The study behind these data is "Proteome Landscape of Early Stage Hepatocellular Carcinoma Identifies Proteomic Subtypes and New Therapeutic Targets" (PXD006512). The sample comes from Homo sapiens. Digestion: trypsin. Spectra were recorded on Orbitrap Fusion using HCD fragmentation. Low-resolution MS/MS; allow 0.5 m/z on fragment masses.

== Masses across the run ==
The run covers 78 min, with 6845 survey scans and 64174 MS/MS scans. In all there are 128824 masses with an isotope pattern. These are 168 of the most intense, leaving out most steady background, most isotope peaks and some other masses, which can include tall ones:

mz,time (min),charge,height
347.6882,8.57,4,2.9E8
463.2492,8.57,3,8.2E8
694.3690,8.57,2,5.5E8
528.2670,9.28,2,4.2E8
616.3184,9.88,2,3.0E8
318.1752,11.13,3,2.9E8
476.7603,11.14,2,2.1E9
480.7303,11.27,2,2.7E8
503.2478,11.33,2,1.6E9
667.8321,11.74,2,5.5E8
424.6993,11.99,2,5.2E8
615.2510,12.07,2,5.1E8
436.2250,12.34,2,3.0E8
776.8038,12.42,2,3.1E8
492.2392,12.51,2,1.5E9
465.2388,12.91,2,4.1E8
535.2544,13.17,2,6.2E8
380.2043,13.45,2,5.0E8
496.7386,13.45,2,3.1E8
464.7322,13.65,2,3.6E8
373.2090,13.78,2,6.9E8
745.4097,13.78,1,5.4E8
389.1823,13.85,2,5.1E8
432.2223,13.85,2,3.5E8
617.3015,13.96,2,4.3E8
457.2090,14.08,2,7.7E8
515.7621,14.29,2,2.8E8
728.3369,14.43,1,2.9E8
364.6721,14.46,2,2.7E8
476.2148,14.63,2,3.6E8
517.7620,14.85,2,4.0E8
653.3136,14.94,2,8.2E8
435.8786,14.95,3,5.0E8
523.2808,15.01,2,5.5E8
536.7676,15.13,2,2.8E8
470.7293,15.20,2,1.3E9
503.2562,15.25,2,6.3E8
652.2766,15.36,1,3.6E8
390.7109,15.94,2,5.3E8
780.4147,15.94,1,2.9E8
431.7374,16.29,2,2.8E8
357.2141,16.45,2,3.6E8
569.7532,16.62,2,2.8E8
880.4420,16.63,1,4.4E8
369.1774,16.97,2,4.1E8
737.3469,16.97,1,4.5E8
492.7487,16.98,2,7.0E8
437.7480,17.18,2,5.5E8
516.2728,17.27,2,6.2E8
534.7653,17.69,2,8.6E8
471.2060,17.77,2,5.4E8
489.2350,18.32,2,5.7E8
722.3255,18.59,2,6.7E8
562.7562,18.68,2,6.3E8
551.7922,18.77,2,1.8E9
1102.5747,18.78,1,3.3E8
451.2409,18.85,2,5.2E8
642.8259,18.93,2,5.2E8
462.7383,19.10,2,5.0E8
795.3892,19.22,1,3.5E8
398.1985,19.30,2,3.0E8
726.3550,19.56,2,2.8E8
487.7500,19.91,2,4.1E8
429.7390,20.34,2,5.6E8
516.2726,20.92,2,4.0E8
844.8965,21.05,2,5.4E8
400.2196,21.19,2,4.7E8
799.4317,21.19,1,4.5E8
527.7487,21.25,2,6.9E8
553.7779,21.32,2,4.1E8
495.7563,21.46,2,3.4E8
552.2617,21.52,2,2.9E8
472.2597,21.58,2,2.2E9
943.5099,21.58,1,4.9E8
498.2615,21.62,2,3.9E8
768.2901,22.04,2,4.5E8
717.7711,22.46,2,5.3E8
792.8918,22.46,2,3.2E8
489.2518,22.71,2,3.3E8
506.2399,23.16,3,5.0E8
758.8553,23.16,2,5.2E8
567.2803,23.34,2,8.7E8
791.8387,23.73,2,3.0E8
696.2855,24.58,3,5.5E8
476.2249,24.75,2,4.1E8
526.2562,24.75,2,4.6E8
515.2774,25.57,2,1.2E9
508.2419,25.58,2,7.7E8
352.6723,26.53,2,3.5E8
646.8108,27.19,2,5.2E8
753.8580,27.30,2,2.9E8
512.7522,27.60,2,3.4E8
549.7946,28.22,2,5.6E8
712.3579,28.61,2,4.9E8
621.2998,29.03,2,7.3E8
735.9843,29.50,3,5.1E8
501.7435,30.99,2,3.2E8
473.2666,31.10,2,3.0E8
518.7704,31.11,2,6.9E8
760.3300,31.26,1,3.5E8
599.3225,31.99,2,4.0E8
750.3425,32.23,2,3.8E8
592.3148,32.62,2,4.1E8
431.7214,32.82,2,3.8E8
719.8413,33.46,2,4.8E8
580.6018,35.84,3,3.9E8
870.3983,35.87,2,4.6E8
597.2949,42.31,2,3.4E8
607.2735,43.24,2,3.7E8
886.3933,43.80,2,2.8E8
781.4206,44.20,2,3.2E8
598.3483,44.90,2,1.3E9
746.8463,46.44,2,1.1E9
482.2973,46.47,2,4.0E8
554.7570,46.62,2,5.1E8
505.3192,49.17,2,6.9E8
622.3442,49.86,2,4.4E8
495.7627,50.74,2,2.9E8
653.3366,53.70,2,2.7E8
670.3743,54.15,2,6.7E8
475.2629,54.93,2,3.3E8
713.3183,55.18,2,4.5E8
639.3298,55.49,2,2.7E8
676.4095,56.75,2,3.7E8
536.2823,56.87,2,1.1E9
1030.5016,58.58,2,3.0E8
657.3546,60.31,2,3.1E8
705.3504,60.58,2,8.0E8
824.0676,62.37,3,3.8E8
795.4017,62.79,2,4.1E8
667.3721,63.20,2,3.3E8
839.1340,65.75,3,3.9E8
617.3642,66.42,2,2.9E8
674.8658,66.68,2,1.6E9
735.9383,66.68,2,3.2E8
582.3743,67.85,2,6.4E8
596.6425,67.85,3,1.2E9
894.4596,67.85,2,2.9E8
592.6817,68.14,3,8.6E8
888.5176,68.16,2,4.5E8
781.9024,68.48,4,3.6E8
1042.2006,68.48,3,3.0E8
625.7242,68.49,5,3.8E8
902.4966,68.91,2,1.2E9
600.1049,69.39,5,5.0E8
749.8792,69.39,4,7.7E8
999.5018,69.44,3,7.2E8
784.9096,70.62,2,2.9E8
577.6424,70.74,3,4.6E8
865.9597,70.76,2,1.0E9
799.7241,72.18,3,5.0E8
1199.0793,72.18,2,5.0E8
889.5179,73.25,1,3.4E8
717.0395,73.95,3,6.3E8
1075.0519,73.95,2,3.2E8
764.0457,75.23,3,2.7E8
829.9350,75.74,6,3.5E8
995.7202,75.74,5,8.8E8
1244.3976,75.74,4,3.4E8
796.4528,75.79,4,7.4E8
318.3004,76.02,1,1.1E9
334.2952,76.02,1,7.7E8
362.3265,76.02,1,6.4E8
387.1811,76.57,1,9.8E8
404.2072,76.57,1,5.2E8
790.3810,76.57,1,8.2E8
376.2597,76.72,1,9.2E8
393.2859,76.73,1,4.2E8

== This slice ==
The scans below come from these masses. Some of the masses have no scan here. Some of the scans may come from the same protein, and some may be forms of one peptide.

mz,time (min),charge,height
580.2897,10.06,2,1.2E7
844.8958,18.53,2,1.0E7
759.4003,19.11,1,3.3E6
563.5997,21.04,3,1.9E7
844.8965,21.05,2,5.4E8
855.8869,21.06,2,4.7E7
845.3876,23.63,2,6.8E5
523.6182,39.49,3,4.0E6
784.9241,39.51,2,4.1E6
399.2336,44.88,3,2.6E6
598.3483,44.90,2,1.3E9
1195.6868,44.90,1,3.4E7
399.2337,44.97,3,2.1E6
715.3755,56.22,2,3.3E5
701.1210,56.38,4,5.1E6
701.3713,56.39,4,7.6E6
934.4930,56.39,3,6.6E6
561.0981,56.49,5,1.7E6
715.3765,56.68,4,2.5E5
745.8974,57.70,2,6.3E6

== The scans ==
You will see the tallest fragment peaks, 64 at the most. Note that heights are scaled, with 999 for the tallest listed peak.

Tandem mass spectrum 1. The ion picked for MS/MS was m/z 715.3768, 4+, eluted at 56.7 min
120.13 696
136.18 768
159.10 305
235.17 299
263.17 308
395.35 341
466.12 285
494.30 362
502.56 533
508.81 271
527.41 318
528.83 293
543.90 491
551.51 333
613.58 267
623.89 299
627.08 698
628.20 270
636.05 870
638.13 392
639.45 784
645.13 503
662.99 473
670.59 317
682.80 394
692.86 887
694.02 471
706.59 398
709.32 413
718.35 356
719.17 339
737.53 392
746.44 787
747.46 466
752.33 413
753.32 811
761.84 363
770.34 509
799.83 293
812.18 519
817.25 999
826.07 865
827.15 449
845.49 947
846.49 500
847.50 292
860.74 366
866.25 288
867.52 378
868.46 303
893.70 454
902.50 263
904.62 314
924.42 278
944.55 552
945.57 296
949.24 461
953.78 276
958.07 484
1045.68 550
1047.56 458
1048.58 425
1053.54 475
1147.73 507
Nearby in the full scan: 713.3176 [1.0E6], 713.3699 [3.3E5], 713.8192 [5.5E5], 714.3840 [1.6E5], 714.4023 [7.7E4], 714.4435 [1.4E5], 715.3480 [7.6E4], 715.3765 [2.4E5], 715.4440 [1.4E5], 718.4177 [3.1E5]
Best candidate: K(+57.02)PIHHFLGISTFSQYTVVDENAVAK [0.40]; KPIH(+57.02)HFLGISTFSQYTVVDENAVAK [0.15]; KPIHH(+57.02)FLGISTFSQYTVVDENAVAK [0.15]
From: Alcohol dehydrogenase 1A (ADH1A, P07327), if the peptide is right
Matched peaks for the first candidate: 845.49: y_8; 826.07: b_14++; 746.44: y_7; 136.18: immonium Y; 120.13: immonium F; 944.55: y_9; 1045.68: y_10; 645.13: b_11++; 846.49: y_8 M+1; 958.07: b_16++; 747.46: y_7 M+1; 761.84: b_13++; 494.30: b_8++; 718.35: b_12++; 945.57: y_9 M+1; 466.12: b_7++; 902.50: a_7

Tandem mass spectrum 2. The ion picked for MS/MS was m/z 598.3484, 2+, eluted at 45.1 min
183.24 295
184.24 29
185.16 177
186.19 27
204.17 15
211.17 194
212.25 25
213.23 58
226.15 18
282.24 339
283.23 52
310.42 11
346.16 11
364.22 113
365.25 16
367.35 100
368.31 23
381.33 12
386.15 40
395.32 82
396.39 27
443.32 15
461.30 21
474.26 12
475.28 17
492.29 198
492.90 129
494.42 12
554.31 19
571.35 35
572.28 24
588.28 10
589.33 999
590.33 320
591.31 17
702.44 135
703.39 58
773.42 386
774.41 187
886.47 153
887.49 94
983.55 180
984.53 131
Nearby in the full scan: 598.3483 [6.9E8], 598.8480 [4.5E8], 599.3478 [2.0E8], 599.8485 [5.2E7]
Best candidate: VIPLAIPQC(+57.02)GK [0.99]
From: Alcohol dehydrogenase 1A (ADH1A, P07327)
Matched peaks: 589.33: y_5; 773.42: y_7; 282.24: a_3; 590.33: y_5 M+1; 492.29: y_4; 774.41: y_7 M+1; 983.55: y_9; 185.16: a_2; 886.47: y_8; 702.44: y_6; 984.53: y_9 M+1; 364.22: y_3; 887.49: y_8 M+1; 395.32: a_4; 703.39: y_6 M+1; 213.23: b_2; 571.35: y_5-H2O; 365.25: y_3 M+1; 204.17: y_2; 474.26: y_4-H2O; 494.42: b_5

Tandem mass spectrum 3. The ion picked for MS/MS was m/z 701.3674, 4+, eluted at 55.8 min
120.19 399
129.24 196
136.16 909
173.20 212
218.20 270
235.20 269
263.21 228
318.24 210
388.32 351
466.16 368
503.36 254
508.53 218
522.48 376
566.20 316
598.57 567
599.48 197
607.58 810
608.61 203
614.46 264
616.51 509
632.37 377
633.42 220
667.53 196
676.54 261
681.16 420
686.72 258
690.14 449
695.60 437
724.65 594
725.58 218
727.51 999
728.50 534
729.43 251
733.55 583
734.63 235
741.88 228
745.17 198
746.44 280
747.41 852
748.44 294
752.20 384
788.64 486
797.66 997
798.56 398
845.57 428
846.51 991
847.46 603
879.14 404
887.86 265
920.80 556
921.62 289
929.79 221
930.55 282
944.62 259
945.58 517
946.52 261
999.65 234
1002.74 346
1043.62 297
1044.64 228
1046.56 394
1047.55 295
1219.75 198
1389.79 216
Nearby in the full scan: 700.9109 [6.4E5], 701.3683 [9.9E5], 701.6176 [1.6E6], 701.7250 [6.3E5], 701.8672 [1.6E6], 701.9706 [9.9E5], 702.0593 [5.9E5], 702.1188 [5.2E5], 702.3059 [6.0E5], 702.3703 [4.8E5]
Best candidate: KPIHHFLGISTFSQYTVVDEN(+0.98)AVAK [0.98]
From: Alcohol dehydrogenase 1A (ADH1A, P07327)
Matched peaks: 797.66: b_14++; 846.51: y_8; 136.16: immonium Y; 747.41: y_7; 847.46: y_8 M+1; 724.65: b_19+++ or b_13-H2O++; 733.55: b_13++; 945.58: y_9; 616.51: b_11++; 788.64: b_14-H2O++; 690.14: b_12++; 879.14: b_15++; 120.19: immonium F; 1046.56: y_10; 632.37: y_6; 522.48: b_9++; 466.16: b_8++; 388.32: y_4; 566.20: b_10++; 1043.62: b_9; 1047.55: y_10 M+1; 748.44: y_7 M+1; 930.55: b_8; 218.20: y_2; 946.52: y_9 M+1; 503.36: y_5; 1044.64: b_9 M+1; 929.79: b_16++; 129.24: y_1-H2O

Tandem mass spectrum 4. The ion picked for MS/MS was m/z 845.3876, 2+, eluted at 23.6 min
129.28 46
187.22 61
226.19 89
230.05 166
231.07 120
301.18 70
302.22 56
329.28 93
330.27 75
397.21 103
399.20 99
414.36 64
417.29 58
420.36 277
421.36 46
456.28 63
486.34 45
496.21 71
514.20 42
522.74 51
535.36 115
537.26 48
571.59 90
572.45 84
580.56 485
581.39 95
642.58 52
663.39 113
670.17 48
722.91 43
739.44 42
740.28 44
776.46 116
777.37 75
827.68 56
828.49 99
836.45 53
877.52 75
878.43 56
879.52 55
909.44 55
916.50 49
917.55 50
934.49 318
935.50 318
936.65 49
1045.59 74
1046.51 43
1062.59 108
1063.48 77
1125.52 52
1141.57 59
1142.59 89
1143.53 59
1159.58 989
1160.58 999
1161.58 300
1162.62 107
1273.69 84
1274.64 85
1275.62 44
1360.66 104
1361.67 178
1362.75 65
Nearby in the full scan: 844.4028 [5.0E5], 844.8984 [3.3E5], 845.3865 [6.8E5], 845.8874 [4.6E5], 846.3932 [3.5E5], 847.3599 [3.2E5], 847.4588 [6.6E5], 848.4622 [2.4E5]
Best candidate: NDVSN(+0.98)PQGTLQDGTSR [0.60]; N(+0.98)DVSNPQGTLQDGTSR [0.15]; NDVSNPQ(+0.98)GTLQDGTSR [0.10]
From: Alcohol dehydrogenase 1A (ADH1A, P07327)
Matched peaks for the first candidate: 1159.58: y_11; 580.56: y_11++; 934.49: y_9; 420.36: y_4; 1361.67: y_13; 230.05: b_2; 776.46: y_7; 535.36: y_5; 663.39: y_6; 1062.59: y_10; 399.20: b_4-NH3; 329.28: b_3; 571.59: y_11-H2O++; 1142.59: y_11-NH3; 1274.64: y_12; 1063.48: y_10 M+1; 877.52: y_8; 777.37: y_7 M+1; 1045.59: y_10-NH3; 301.18: a_3; 1362.75: y_13 M+1; 1141.57: y_11-H2O; 1143.53: y_11-NH3 M+1; 836.45: precursor-H2O++; 917.55: y_9-NH3; 916.50: y_9-H2O; 421.36: y_4 M+1; 1275.62: y_12 M+1; 1046.51: y_10-NH3 M+1; 514.20: b_5-NH3; 739.44: b_7-NH3

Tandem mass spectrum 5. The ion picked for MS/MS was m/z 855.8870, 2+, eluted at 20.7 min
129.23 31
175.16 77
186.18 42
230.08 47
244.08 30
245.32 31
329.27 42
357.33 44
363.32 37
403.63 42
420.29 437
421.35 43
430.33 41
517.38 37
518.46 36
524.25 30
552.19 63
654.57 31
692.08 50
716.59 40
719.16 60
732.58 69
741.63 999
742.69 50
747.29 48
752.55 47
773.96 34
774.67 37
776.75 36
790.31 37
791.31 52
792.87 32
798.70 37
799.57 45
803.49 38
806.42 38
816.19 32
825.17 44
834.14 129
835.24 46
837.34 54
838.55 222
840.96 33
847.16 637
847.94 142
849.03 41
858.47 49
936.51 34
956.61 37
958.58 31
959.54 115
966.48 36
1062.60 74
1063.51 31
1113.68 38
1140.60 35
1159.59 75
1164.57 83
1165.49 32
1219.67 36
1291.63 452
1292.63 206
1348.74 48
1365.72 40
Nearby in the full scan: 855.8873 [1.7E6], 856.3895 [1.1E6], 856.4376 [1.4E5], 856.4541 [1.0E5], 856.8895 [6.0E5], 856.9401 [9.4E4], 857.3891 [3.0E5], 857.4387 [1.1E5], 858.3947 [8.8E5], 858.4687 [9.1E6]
Best candidate: no reliable match

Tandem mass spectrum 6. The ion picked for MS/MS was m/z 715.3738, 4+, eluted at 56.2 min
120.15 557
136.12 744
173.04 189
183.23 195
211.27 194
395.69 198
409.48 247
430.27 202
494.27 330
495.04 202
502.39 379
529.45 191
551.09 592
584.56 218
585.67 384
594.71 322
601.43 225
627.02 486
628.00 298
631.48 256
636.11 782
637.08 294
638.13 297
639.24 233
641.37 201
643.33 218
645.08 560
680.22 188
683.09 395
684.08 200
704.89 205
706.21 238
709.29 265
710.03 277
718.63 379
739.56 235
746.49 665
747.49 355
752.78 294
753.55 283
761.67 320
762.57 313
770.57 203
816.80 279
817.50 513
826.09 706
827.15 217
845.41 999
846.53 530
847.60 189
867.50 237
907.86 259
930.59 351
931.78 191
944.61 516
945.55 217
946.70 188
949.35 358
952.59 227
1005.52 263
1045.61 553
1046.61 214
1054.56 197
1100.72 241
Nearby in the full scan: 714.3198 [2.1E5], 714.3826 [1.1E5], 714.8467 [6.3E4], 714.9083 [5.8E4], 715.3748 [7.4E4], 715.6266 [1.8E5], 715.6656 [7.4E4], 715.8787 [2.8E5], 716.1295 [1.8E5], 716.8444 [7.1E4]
Best candidate: K(+57.02)PIHHFLGISTFSQYTVVDENAVAK [0.40]; KPIH(+57.02)HFLGISTFSQYTVVDENAVAK [0.15]; KPIHH(+57.02)FLGISTFSQYTVVDENAVAK [0.15]
From: Alcohol dehydrogenase 1A (ADH1A, P07327), if the peptide is right
Matched peaks for the first candidate: 845.41: y_8; 136.12: immonium Y; 826.09: b_14++; 746.49: y_7; 551.09: b_9++ or b_14+++; 645.08: b_11++; 120.15: immonium F; 1045.61: y_10; 846.53: y_8 M+1; 944.61: y_9; 817.50: b_6; 502.39: y_5; 718.63: b_12++; 747.49: y_7 M+1; 930.59: b_7; 494.27: b_8++; 594.71: b_10++; 907.86: b_15++; 631.48: y_6; 409.48: b_6++; 1100.72: b_9; 945.55: y_9 M+1; 1046.61: y_10 M+1; 931.78: b_7 M+1

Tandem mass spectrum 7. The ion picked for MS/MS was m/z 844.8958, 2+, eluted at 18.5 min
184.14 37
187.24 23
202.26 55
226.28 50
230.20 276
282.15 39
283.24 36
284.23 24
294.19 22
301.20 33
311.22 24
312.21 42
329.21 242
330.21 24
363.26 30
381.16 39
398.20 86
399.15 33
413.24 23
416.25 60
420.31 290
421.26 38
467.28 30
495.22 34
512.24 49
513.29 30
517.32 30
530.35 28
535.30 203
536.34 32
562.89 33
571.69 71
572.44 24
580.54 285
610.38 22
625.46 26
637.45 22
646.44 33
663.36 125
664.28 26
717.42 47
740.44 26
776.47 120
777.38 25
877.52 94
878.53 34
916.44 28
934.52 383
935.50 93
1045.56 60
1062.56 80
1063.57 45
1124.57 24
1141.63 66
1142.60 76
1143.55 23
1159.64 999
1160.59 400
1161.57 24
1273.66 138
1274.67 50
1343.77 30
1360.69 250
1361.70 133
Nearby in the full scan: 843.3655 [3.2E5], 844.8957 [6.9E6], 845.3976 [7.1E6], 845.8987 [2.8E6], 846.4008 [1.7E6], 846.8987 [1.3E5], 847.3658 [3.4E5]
Best candidate: NDVSNPQGTLQDGTSR [0.99]
From: Alcohol dehydrogenase 1A (ADH1A, P07327)
Matched peaks: 1159.64: y_11; 1160.59: y_11 M+1; 934.52: y_9; 420.31: y_4; 580.54: y_11++; 230.20: b_2; 1360.69: y_13; 329.21: b_3; 535.30: y_5; 1273.66: y_12; 1361.70: y_13 M+1; 663.36: y_6; 776.47: y_7; 877.52: y_8; 935.50: y_9 M+1; 398.20: b_4-H2O; 1062.56: y_10; 1142.60: y_11-NH3; 1141.63: y_11-H2O; 1045.56: y_10-NH3; 416.25: b_4; 202.26: a_2; 1274.67: y_12 M+1; 512.24: b_5-H2O; 1063.57: y_10 M+1; 312.21: b_3-NH3; 421.26: y_4 M+1; 878.53: y_8 M+1; 301.20: a_3; 536.34: y_5 M+1; 363.26: y_3; 517.32: y_5-H2O; 1343.77: y_13-NH3; 530.35: b_5; 916.44: y_9-H2O; 664.28: y_6 M+1; 777.38: y_7 M+1; 311.22: b_3-H2O; 1143.55: y_11-NH3 M+1; 637.45: y_12++; 610.38: b_6-NH3

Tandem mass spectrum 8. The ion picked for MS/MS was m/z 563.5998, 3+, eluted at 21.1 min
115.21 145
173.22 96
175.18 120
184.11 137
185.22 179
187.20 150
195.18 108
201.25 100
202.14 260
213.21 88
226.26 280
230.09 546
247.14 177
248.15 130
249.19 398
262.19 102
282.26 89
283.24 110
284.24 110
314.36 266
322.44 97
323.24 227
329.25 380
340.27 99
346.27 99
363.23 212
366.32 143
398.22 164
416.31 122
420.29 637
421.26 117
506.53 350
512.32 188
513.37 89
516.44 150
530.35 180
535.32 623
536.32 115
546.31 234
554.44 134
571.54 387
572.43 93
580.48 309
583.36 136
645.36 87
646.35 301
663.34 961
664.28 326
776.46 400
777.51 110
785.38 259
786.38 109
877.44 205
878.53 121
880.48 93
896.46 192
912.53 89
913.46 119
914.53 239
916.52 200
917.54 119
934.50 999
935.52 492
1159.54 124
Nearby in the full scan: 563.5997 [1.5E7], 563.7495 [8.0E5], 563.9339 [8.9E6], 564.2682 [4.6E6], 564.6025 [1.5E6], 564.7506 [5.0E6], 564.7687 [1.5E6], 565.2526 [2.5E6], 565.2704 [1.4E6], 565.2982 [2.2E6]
Same neutral mass as scan 7, in a different charge state, but 3 min later. Shared peaks include that scan's y_4, y_5, y_6, y_7, y_8, y_9, y_11 and y_11++.
Best candidate: NDVSNPQGTLQDGTSR [0.99]
From: Alcohol dehydrogenase 1A (ADH1A, P07327)
Matched peaks: 934.50: y_9; 663.34: y_6; 420.29: y_4; 535.32: y_5; 230.09: b_2; 935.52: y_9 M+1; 776.46: y_7; 329.25: b_3; 664.28: y_6 M+1; 580.48: y_11++; 646.35: y_6-NH3; 202.14: a_2; 363.23: y_3; 877.44: y_8; 916.52: y_9-H2O; 512.32: b_5-H2O; 530.35: b_5; 1159.54: y_11; 416.31: b_4; 878.53: y_8 M+1; 175.18: y_1; 913.46: b_9; 917.54: y_9-H2O M+1; 421.26: y_4 M+1; 536.32: y_5 M+1; 777.51: y_7 M+1; 262.19: y_2; 645.36: y_6-H2O

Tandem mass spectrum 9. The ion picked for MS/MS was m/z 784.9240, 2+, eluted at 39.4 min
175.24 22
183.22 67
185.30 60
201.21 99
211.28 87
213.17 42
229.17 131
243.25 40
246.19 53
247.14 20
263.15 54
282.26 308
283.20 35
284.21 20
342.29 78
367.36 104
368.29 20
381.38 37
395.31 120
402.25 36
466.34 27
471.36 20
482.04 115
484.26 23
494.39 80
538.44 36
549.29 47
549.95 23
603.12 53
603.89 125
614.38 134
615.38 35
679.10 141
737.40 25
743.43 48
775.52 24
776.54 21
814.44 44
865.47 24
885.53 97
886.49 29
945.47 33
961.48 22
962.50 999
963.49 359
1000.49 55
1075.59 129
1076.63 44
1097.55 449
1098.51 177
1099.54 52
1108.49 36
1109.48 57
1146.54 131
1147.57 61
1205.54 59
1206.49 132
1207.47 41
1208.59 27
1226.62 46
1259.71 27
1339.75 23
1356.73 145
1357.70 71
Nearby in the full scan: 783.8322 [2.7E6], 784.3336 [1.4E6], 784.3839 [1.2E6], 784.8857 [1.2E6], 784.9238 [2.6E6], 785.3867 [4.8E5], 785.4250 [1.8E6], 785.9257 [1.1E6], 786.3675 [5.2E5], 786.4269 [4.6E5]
Against scan 2, this peptide measures about 373.15 Da heavier. The peaks in common include that scan's b_2 and b_5. Moved by the same mass: that scan's y_3 to 737.40 (y_5 here), y_4 to 865.47 (y_6 here), y_5 to 962.50 (y_7 here), y_6 to 1075.59 (y_8 here), y_7 to 1146.54 (y_9 here).
Best candidate: VIPLAIPQC(+57.02)GK(+57.02)C(+57.02)R [0.75]
From: Alcohol dehydrogenase 1A (ADH1A, P07327), if the peptide is right
Matched peaks: 962.50: y_7; 963.49: y_7 M+1; 282.26: a_3; 1356.73: y_11; 679.10: y_11++; 1146.54: y_9; 1075.59: y_8; 395.31: a_4; 482.04: y_7++; 494.39: b_5; 1357.70: y_11 M+1; 1147.57: y_9 M+1; 185.30: a_2; 1076.63: y_8 M+1; 213.17: b_2; 538.44: y_8++; 945.47: y_7-NH3; 466.34: a_5; 1259.71: y_10; 737.40: y_5; 865.47: y_6; 1339.75: y_11-NH3; 175.24: y_1

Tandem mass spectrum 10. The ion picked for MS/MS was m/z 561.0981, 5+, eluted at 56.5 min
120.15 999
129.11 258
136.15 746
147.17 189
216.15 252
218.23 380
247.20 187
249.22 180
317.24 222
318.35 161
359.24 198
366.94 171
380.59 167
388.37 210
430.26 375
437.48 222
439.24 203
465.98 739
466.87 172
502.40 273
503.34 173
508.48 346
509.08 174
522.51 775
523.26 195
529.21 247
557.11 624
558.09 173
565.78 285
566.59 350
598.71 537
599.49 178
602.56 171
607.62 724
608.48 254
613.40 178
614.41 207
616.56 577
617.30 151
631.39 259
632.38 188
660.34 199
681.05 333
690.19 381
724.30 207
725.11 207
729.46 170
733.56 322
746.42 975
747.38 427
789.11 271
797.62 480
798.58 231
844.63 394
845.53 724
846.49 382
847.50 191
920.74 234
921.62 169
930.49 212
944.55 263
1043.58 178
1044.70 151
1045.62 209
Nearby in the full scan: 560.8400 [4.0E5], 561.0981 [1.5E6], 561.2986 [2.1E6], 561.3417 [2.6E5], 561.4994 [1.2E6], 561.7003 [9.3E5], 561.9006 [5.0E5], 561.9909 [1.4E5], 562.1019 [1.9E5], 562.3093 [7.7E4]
Compared with scan 3, this peptide measures about 0.99 Da lighter. The peaks in common include scan 3's b_9, b_9++, b_11++, b_12++, b_13++, b_14++, y_2 and y_4.
Best candidate: KPIHHFLGISTFSQYTVVDENAVAK [0.99]
From: Alcohol dehydrogenase 1A (ADH1A, P07327)
Matched peaks: 120.15: immonium F; 746.42: y_7; 522.51: b_9++; 136.15: immonium Y; 465.98: b_8++; 845.53: y_8; 616.56: b_11++; 797.62: b_14++; 747.38: y_7 M+1; 846.49: y_8 M+1; 690.19: b_12++; 218.23: y_2; 681.05: b_12-H2O++; 733.56: b_13++; 502.40: y_5; 944.55: y_9; 631.39: y_6; 920.74: b_16-H2O++; 437.48: b_7++; 317.24: y_3; 930.49: b_8; 388.37: y_4; 1045.62: y_10; 614.41: y_6-NH3; 147.17: y_1; 1043.58: b_9; 613.40: b_5

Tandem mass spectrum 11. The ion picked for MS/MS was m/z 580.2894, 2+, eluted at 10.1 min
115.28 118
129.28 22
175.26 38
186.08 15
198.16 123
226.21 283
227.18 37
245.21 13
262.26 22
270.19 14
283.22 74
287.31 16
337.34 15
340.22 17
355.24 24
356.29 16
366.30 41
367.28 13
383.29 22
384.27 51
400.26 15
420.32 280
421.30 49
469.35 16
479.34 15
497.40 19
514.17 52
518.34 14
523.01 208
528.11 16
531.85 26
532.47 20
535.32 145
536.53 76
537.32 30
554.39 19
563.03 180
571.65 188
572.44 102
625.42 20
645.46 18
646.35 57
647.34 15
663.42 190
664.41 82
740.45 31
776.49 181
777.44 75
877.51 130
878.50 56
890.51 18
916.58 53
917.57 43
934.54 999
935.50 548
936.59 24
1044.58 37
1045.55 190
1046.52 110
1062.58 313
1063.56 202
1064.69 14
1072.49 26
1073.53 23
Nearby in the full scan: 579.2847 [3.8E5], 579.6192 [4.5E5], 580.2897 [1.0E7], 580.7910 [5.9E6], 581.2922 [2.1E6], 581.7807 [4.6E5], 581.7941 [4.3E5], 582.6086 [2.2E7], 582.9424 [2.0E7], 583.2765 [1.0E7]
Compared with scan 7, the neutral mass is about 529.21 Da lighter. Recurring here: that scan's y_4, y_5, y_6, y_7, y_8, y_9 and y_10.
Best candidate: PQGTLQDGTSR [0.99]
From: Alcohol dehydrogenase 1A (ADH1A, P07327)
Matched peaks: 934.54: y_9; 935.50: y_9 M+1; 1062.58: y_10; 226.21: b_2; 420.32: y_4; 523.01: y_10-H2O++; 1063.56: y_10 M+1; 663.42: y_6; 1045.55: y_10-NH3; 571.65: precursor-H2O++; 776.49: y_7; 535.32: y_5; 877.51: y_8; 198.16: a_2; 1046.52: y_10-NH3 M+1; 664.41: y_6 M+1; 777.44: y_7 M+1; 283.22: b_3; 646.35: y_6-NH3; 878.50: y_8 M+1; 916.58: y_9-H2O; 384.27: b_4; 421.30: y_4 M+1; 366.30: b_4-H2O; 175.26: y_1; 1044.58: y_10-H2O; 740.45: b_7; 531.85: y_10++; 262.26: y_2; 625.42: b_6; 497.40: b_5; 647.34: y_6-NH3 M+1; 479.34: b_5-H2O

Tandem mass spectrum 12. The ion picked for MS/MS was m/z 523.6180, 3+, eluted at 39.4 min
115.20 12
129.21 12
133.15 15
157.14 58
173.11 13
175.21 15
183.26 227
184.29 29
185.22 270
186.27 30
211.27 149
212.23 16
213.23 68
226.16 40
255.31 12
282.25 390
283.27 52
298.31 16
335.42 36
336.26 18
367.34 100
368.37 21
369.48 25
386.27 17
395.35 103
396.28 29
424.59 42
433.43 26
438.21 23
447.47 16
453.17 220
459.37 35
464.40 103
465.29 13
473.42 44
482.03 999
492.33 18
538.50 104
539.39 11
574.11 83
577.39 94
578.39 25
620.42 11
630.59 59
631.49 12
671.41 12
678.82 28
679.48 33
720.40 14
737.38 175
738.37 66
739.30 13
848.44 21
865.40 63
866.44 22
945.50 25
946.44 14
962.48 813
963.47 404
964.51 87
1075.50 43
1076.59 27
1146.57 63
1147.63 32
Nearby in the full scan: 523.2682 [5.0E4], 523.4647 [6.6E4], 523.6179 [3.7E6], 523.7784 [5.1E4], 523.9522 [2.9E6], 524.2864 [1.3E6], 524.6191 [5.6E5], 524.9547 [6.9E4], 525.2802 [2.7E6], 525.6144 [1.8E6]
Against scan 2, the neutral mass is about 373.15 Da heavier. Recurring here: scan 2's b_2. Shifted by that mass: that scan's y_2 to 577.39 (y_4 here), y_3 to 737.38 (y_5 here), y_4 to 865.40 (y_6 here), y_5 to 962.48 (y_7 here), y_6 to 1075.50 (y_8 here).
Best candidate: VIPLAIPQC(+57.02)GK(+57.02)C(+57.02)R [0.75]
From: Alcohol dehydrogenase 1A (ADH1A, P07327), if the peptide is right
Matched peaks: 482.03: y_7++; 962.48: y_7; 963.47: y_7 M+1; 282.25: a_3; 185.22: a_2; 453.17: y_11+++; 737.38: y_5; 538.50: y_8++; 395.35: a_4; 577.39: y_4; 574.11: y_9++; 213.23: b_2; 738.37: y_5 M+1; 865.40: y_6; 1146.57: y_9; 630.59: y_10++; 157.14: y_1-H2O; 1075.50: y_8; 1147.63: y_9 M+1; 678.82: y_11++; 1076.59: y_8 M+1; 433.43: y_6++; 578.39: y_4 M+1; 945.50: y_7-NH3; 866.44: y_6 M+1; 848.44: y_6-NH3; 946.44: y_7-NH3 M+1

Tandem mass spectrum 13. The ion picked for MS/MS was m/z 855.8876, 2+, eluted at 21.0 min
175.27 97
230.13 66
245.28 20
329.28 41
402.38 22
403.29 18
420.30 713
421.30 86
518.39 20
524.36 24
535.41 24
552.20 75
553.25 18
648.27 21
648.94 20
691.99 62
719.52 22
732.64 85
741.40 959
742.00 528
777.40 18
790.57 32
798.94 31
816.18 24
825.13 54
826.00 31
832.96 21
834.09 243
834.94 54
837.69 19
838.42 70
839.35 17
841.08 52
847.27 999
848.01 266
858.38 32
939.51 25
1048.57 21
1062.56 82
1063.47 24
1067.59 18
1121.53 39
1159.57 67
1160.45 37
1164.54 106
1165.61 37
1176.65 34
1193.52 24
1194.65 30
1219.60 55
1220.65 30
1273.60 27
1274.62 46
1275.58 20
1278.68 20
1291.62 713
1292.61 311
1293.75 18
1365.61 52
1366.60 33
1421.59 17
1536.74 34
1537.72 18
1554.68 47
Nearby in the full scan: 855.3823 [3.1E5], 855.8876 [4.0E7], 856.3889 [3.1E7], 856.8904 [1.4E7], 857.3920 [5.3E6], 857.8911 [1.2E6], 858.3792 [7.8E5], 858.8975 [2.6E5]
Best candidate: unidentified

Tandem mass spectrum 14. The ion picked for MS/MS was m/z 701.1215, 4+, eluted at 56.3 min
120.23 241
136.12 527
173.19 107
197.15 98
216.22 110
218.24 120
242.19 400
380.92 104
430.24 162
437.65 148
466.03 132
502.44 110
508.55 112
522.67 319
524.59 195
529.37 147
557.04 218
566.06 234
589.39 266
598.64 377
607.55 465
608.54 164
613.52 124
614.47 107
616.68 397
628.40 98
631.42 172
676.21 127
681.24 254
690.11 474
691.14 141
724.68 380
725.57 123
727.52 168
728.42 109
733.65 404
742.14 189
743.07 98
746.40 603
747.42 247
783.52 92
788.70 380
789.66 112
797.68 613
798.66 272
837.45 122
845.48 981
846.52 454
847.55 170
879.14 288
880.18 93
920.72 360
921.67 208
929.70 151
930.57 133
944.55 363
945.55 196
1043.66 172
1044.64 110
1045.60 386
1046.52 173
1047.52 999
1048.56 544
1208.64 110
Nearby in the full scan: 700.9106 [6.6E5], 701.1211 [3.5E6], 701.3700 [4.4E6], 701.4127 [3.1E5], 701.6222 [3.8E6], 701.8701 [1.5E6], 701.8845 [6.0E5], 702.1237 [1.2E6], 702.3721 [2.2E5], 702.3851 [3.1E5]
The same neutral mass as scan 10, at another charge and at about the same time. The peaks in common include that scan's b_14++, y_2, y_5, y_6, y_7, y_8, y_9 and y_10.
Best candidate: KPIHHFLGISTFSQYTVVDENAVAK [0.99]
From: Alcohol dehydrogenase 1A (ADH1A, P07327)
Matched peaks: 845.48: y_8; 797.68: b_14++; 746.40: y_7; 136.12: immonium Y; 690.11: b_12++; 846.52: y_8 M+1; 733.65: b_13++; 616.68: b_11++; 1045.60: y_10; 724.68: b_19+++ or b_13-H2O++; 788.70: b_14-H2O++; 944.55: y_9; 920.72: b_16-H2O++; 522.67: b_9++; 879.14: b_15++; 747.42: y_7 M+1; 120.23: immonium F; 566.06: b_10++; 945.55: y_9 M+1; 1046.52: y_10 M+1; 1043.66: b_9; 631.42: y_6; 929.70: b_16++; 466.03: b_8++; 613.52: b_5; 218.24: y_2; 1044.64: b_9 M+1; 502.44: y_5; 1208.64: y_11; 380.92: b_6++

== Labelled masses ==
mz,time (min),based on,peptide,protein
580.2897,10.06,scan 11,PQGTLQDGTSR,ADH1A
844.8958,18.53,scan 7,NDVSNPQGTLQDGTSR,ADH1A
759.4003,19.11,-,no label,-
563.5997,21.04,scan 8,NDVSNPQGTLQDGTSR,ADH1A
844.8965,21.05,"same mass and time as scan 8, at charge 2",NDVSNPQGTLQDGTSR,ADH1A
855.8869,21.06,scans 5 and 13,no label,-
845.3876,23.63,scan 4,NDVSN(+0.98)PQGTLQDGTSR (site uncertain),ADH1A
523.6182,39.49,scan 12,VIPLAIPQC(+57.02)GK(+57.02)C(+57.02)R (uncertain),"ADH1A, if the peptide is right"
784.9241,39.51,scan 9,VIPLAIPQC(+57.02)GK(+57.02)C(+57.02)R (uncertain),"ADH1A, if the peptide is right"
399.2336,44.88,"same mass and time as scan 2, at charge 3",VIPLAIPQC(+57.02)GK,ADH1A
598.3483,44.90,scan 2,VIPLAIPQC(+57.02)GK,ADH1A
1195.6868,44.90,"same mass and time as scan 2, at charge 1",VIPLAIPQC(+57.02)GK,ADH1A
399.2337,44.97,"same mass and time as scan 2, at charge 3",VIPLAIPQC(+57.02)GK,ADH1A
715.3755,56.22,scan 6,K(+57.02)PIHHFLGISTFSQYTVVDENAVAK (only a guess),"ADH1A, if the peptide is right"
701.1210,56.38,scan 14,KPIHHFLGISTFSQYTVVDENAVAK,ADH1A
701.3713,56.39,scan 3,KPIHHFLGISTFSQYTVVDEN(+0.98)AVAK,ADH1A
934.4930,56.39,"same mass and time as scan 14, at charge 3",KPIHHFLGISTFSQYTVVDENAVAK,ADH1A
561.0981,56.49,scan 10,KPIHHFLGISTFSQYTVVDENAVAK,ADH1A
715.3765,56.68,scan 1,K(+57.02)PIHHFLGISTFSQYTVVDENAVAK (only a guess),"ADH1A, if the peptide is right"
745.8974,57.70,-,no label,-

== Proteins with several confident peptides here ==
- Scans 2, 3, 4, 7, 8, 10, 11 and 14: 4 peptides of Alcohol dehydrogenase 1A (ADH1A, P07327). These scans cover residues 90-100, 115-130 and 136-160 of its 375 residues. Scans 1, 6, 9 and 12 may belong here too.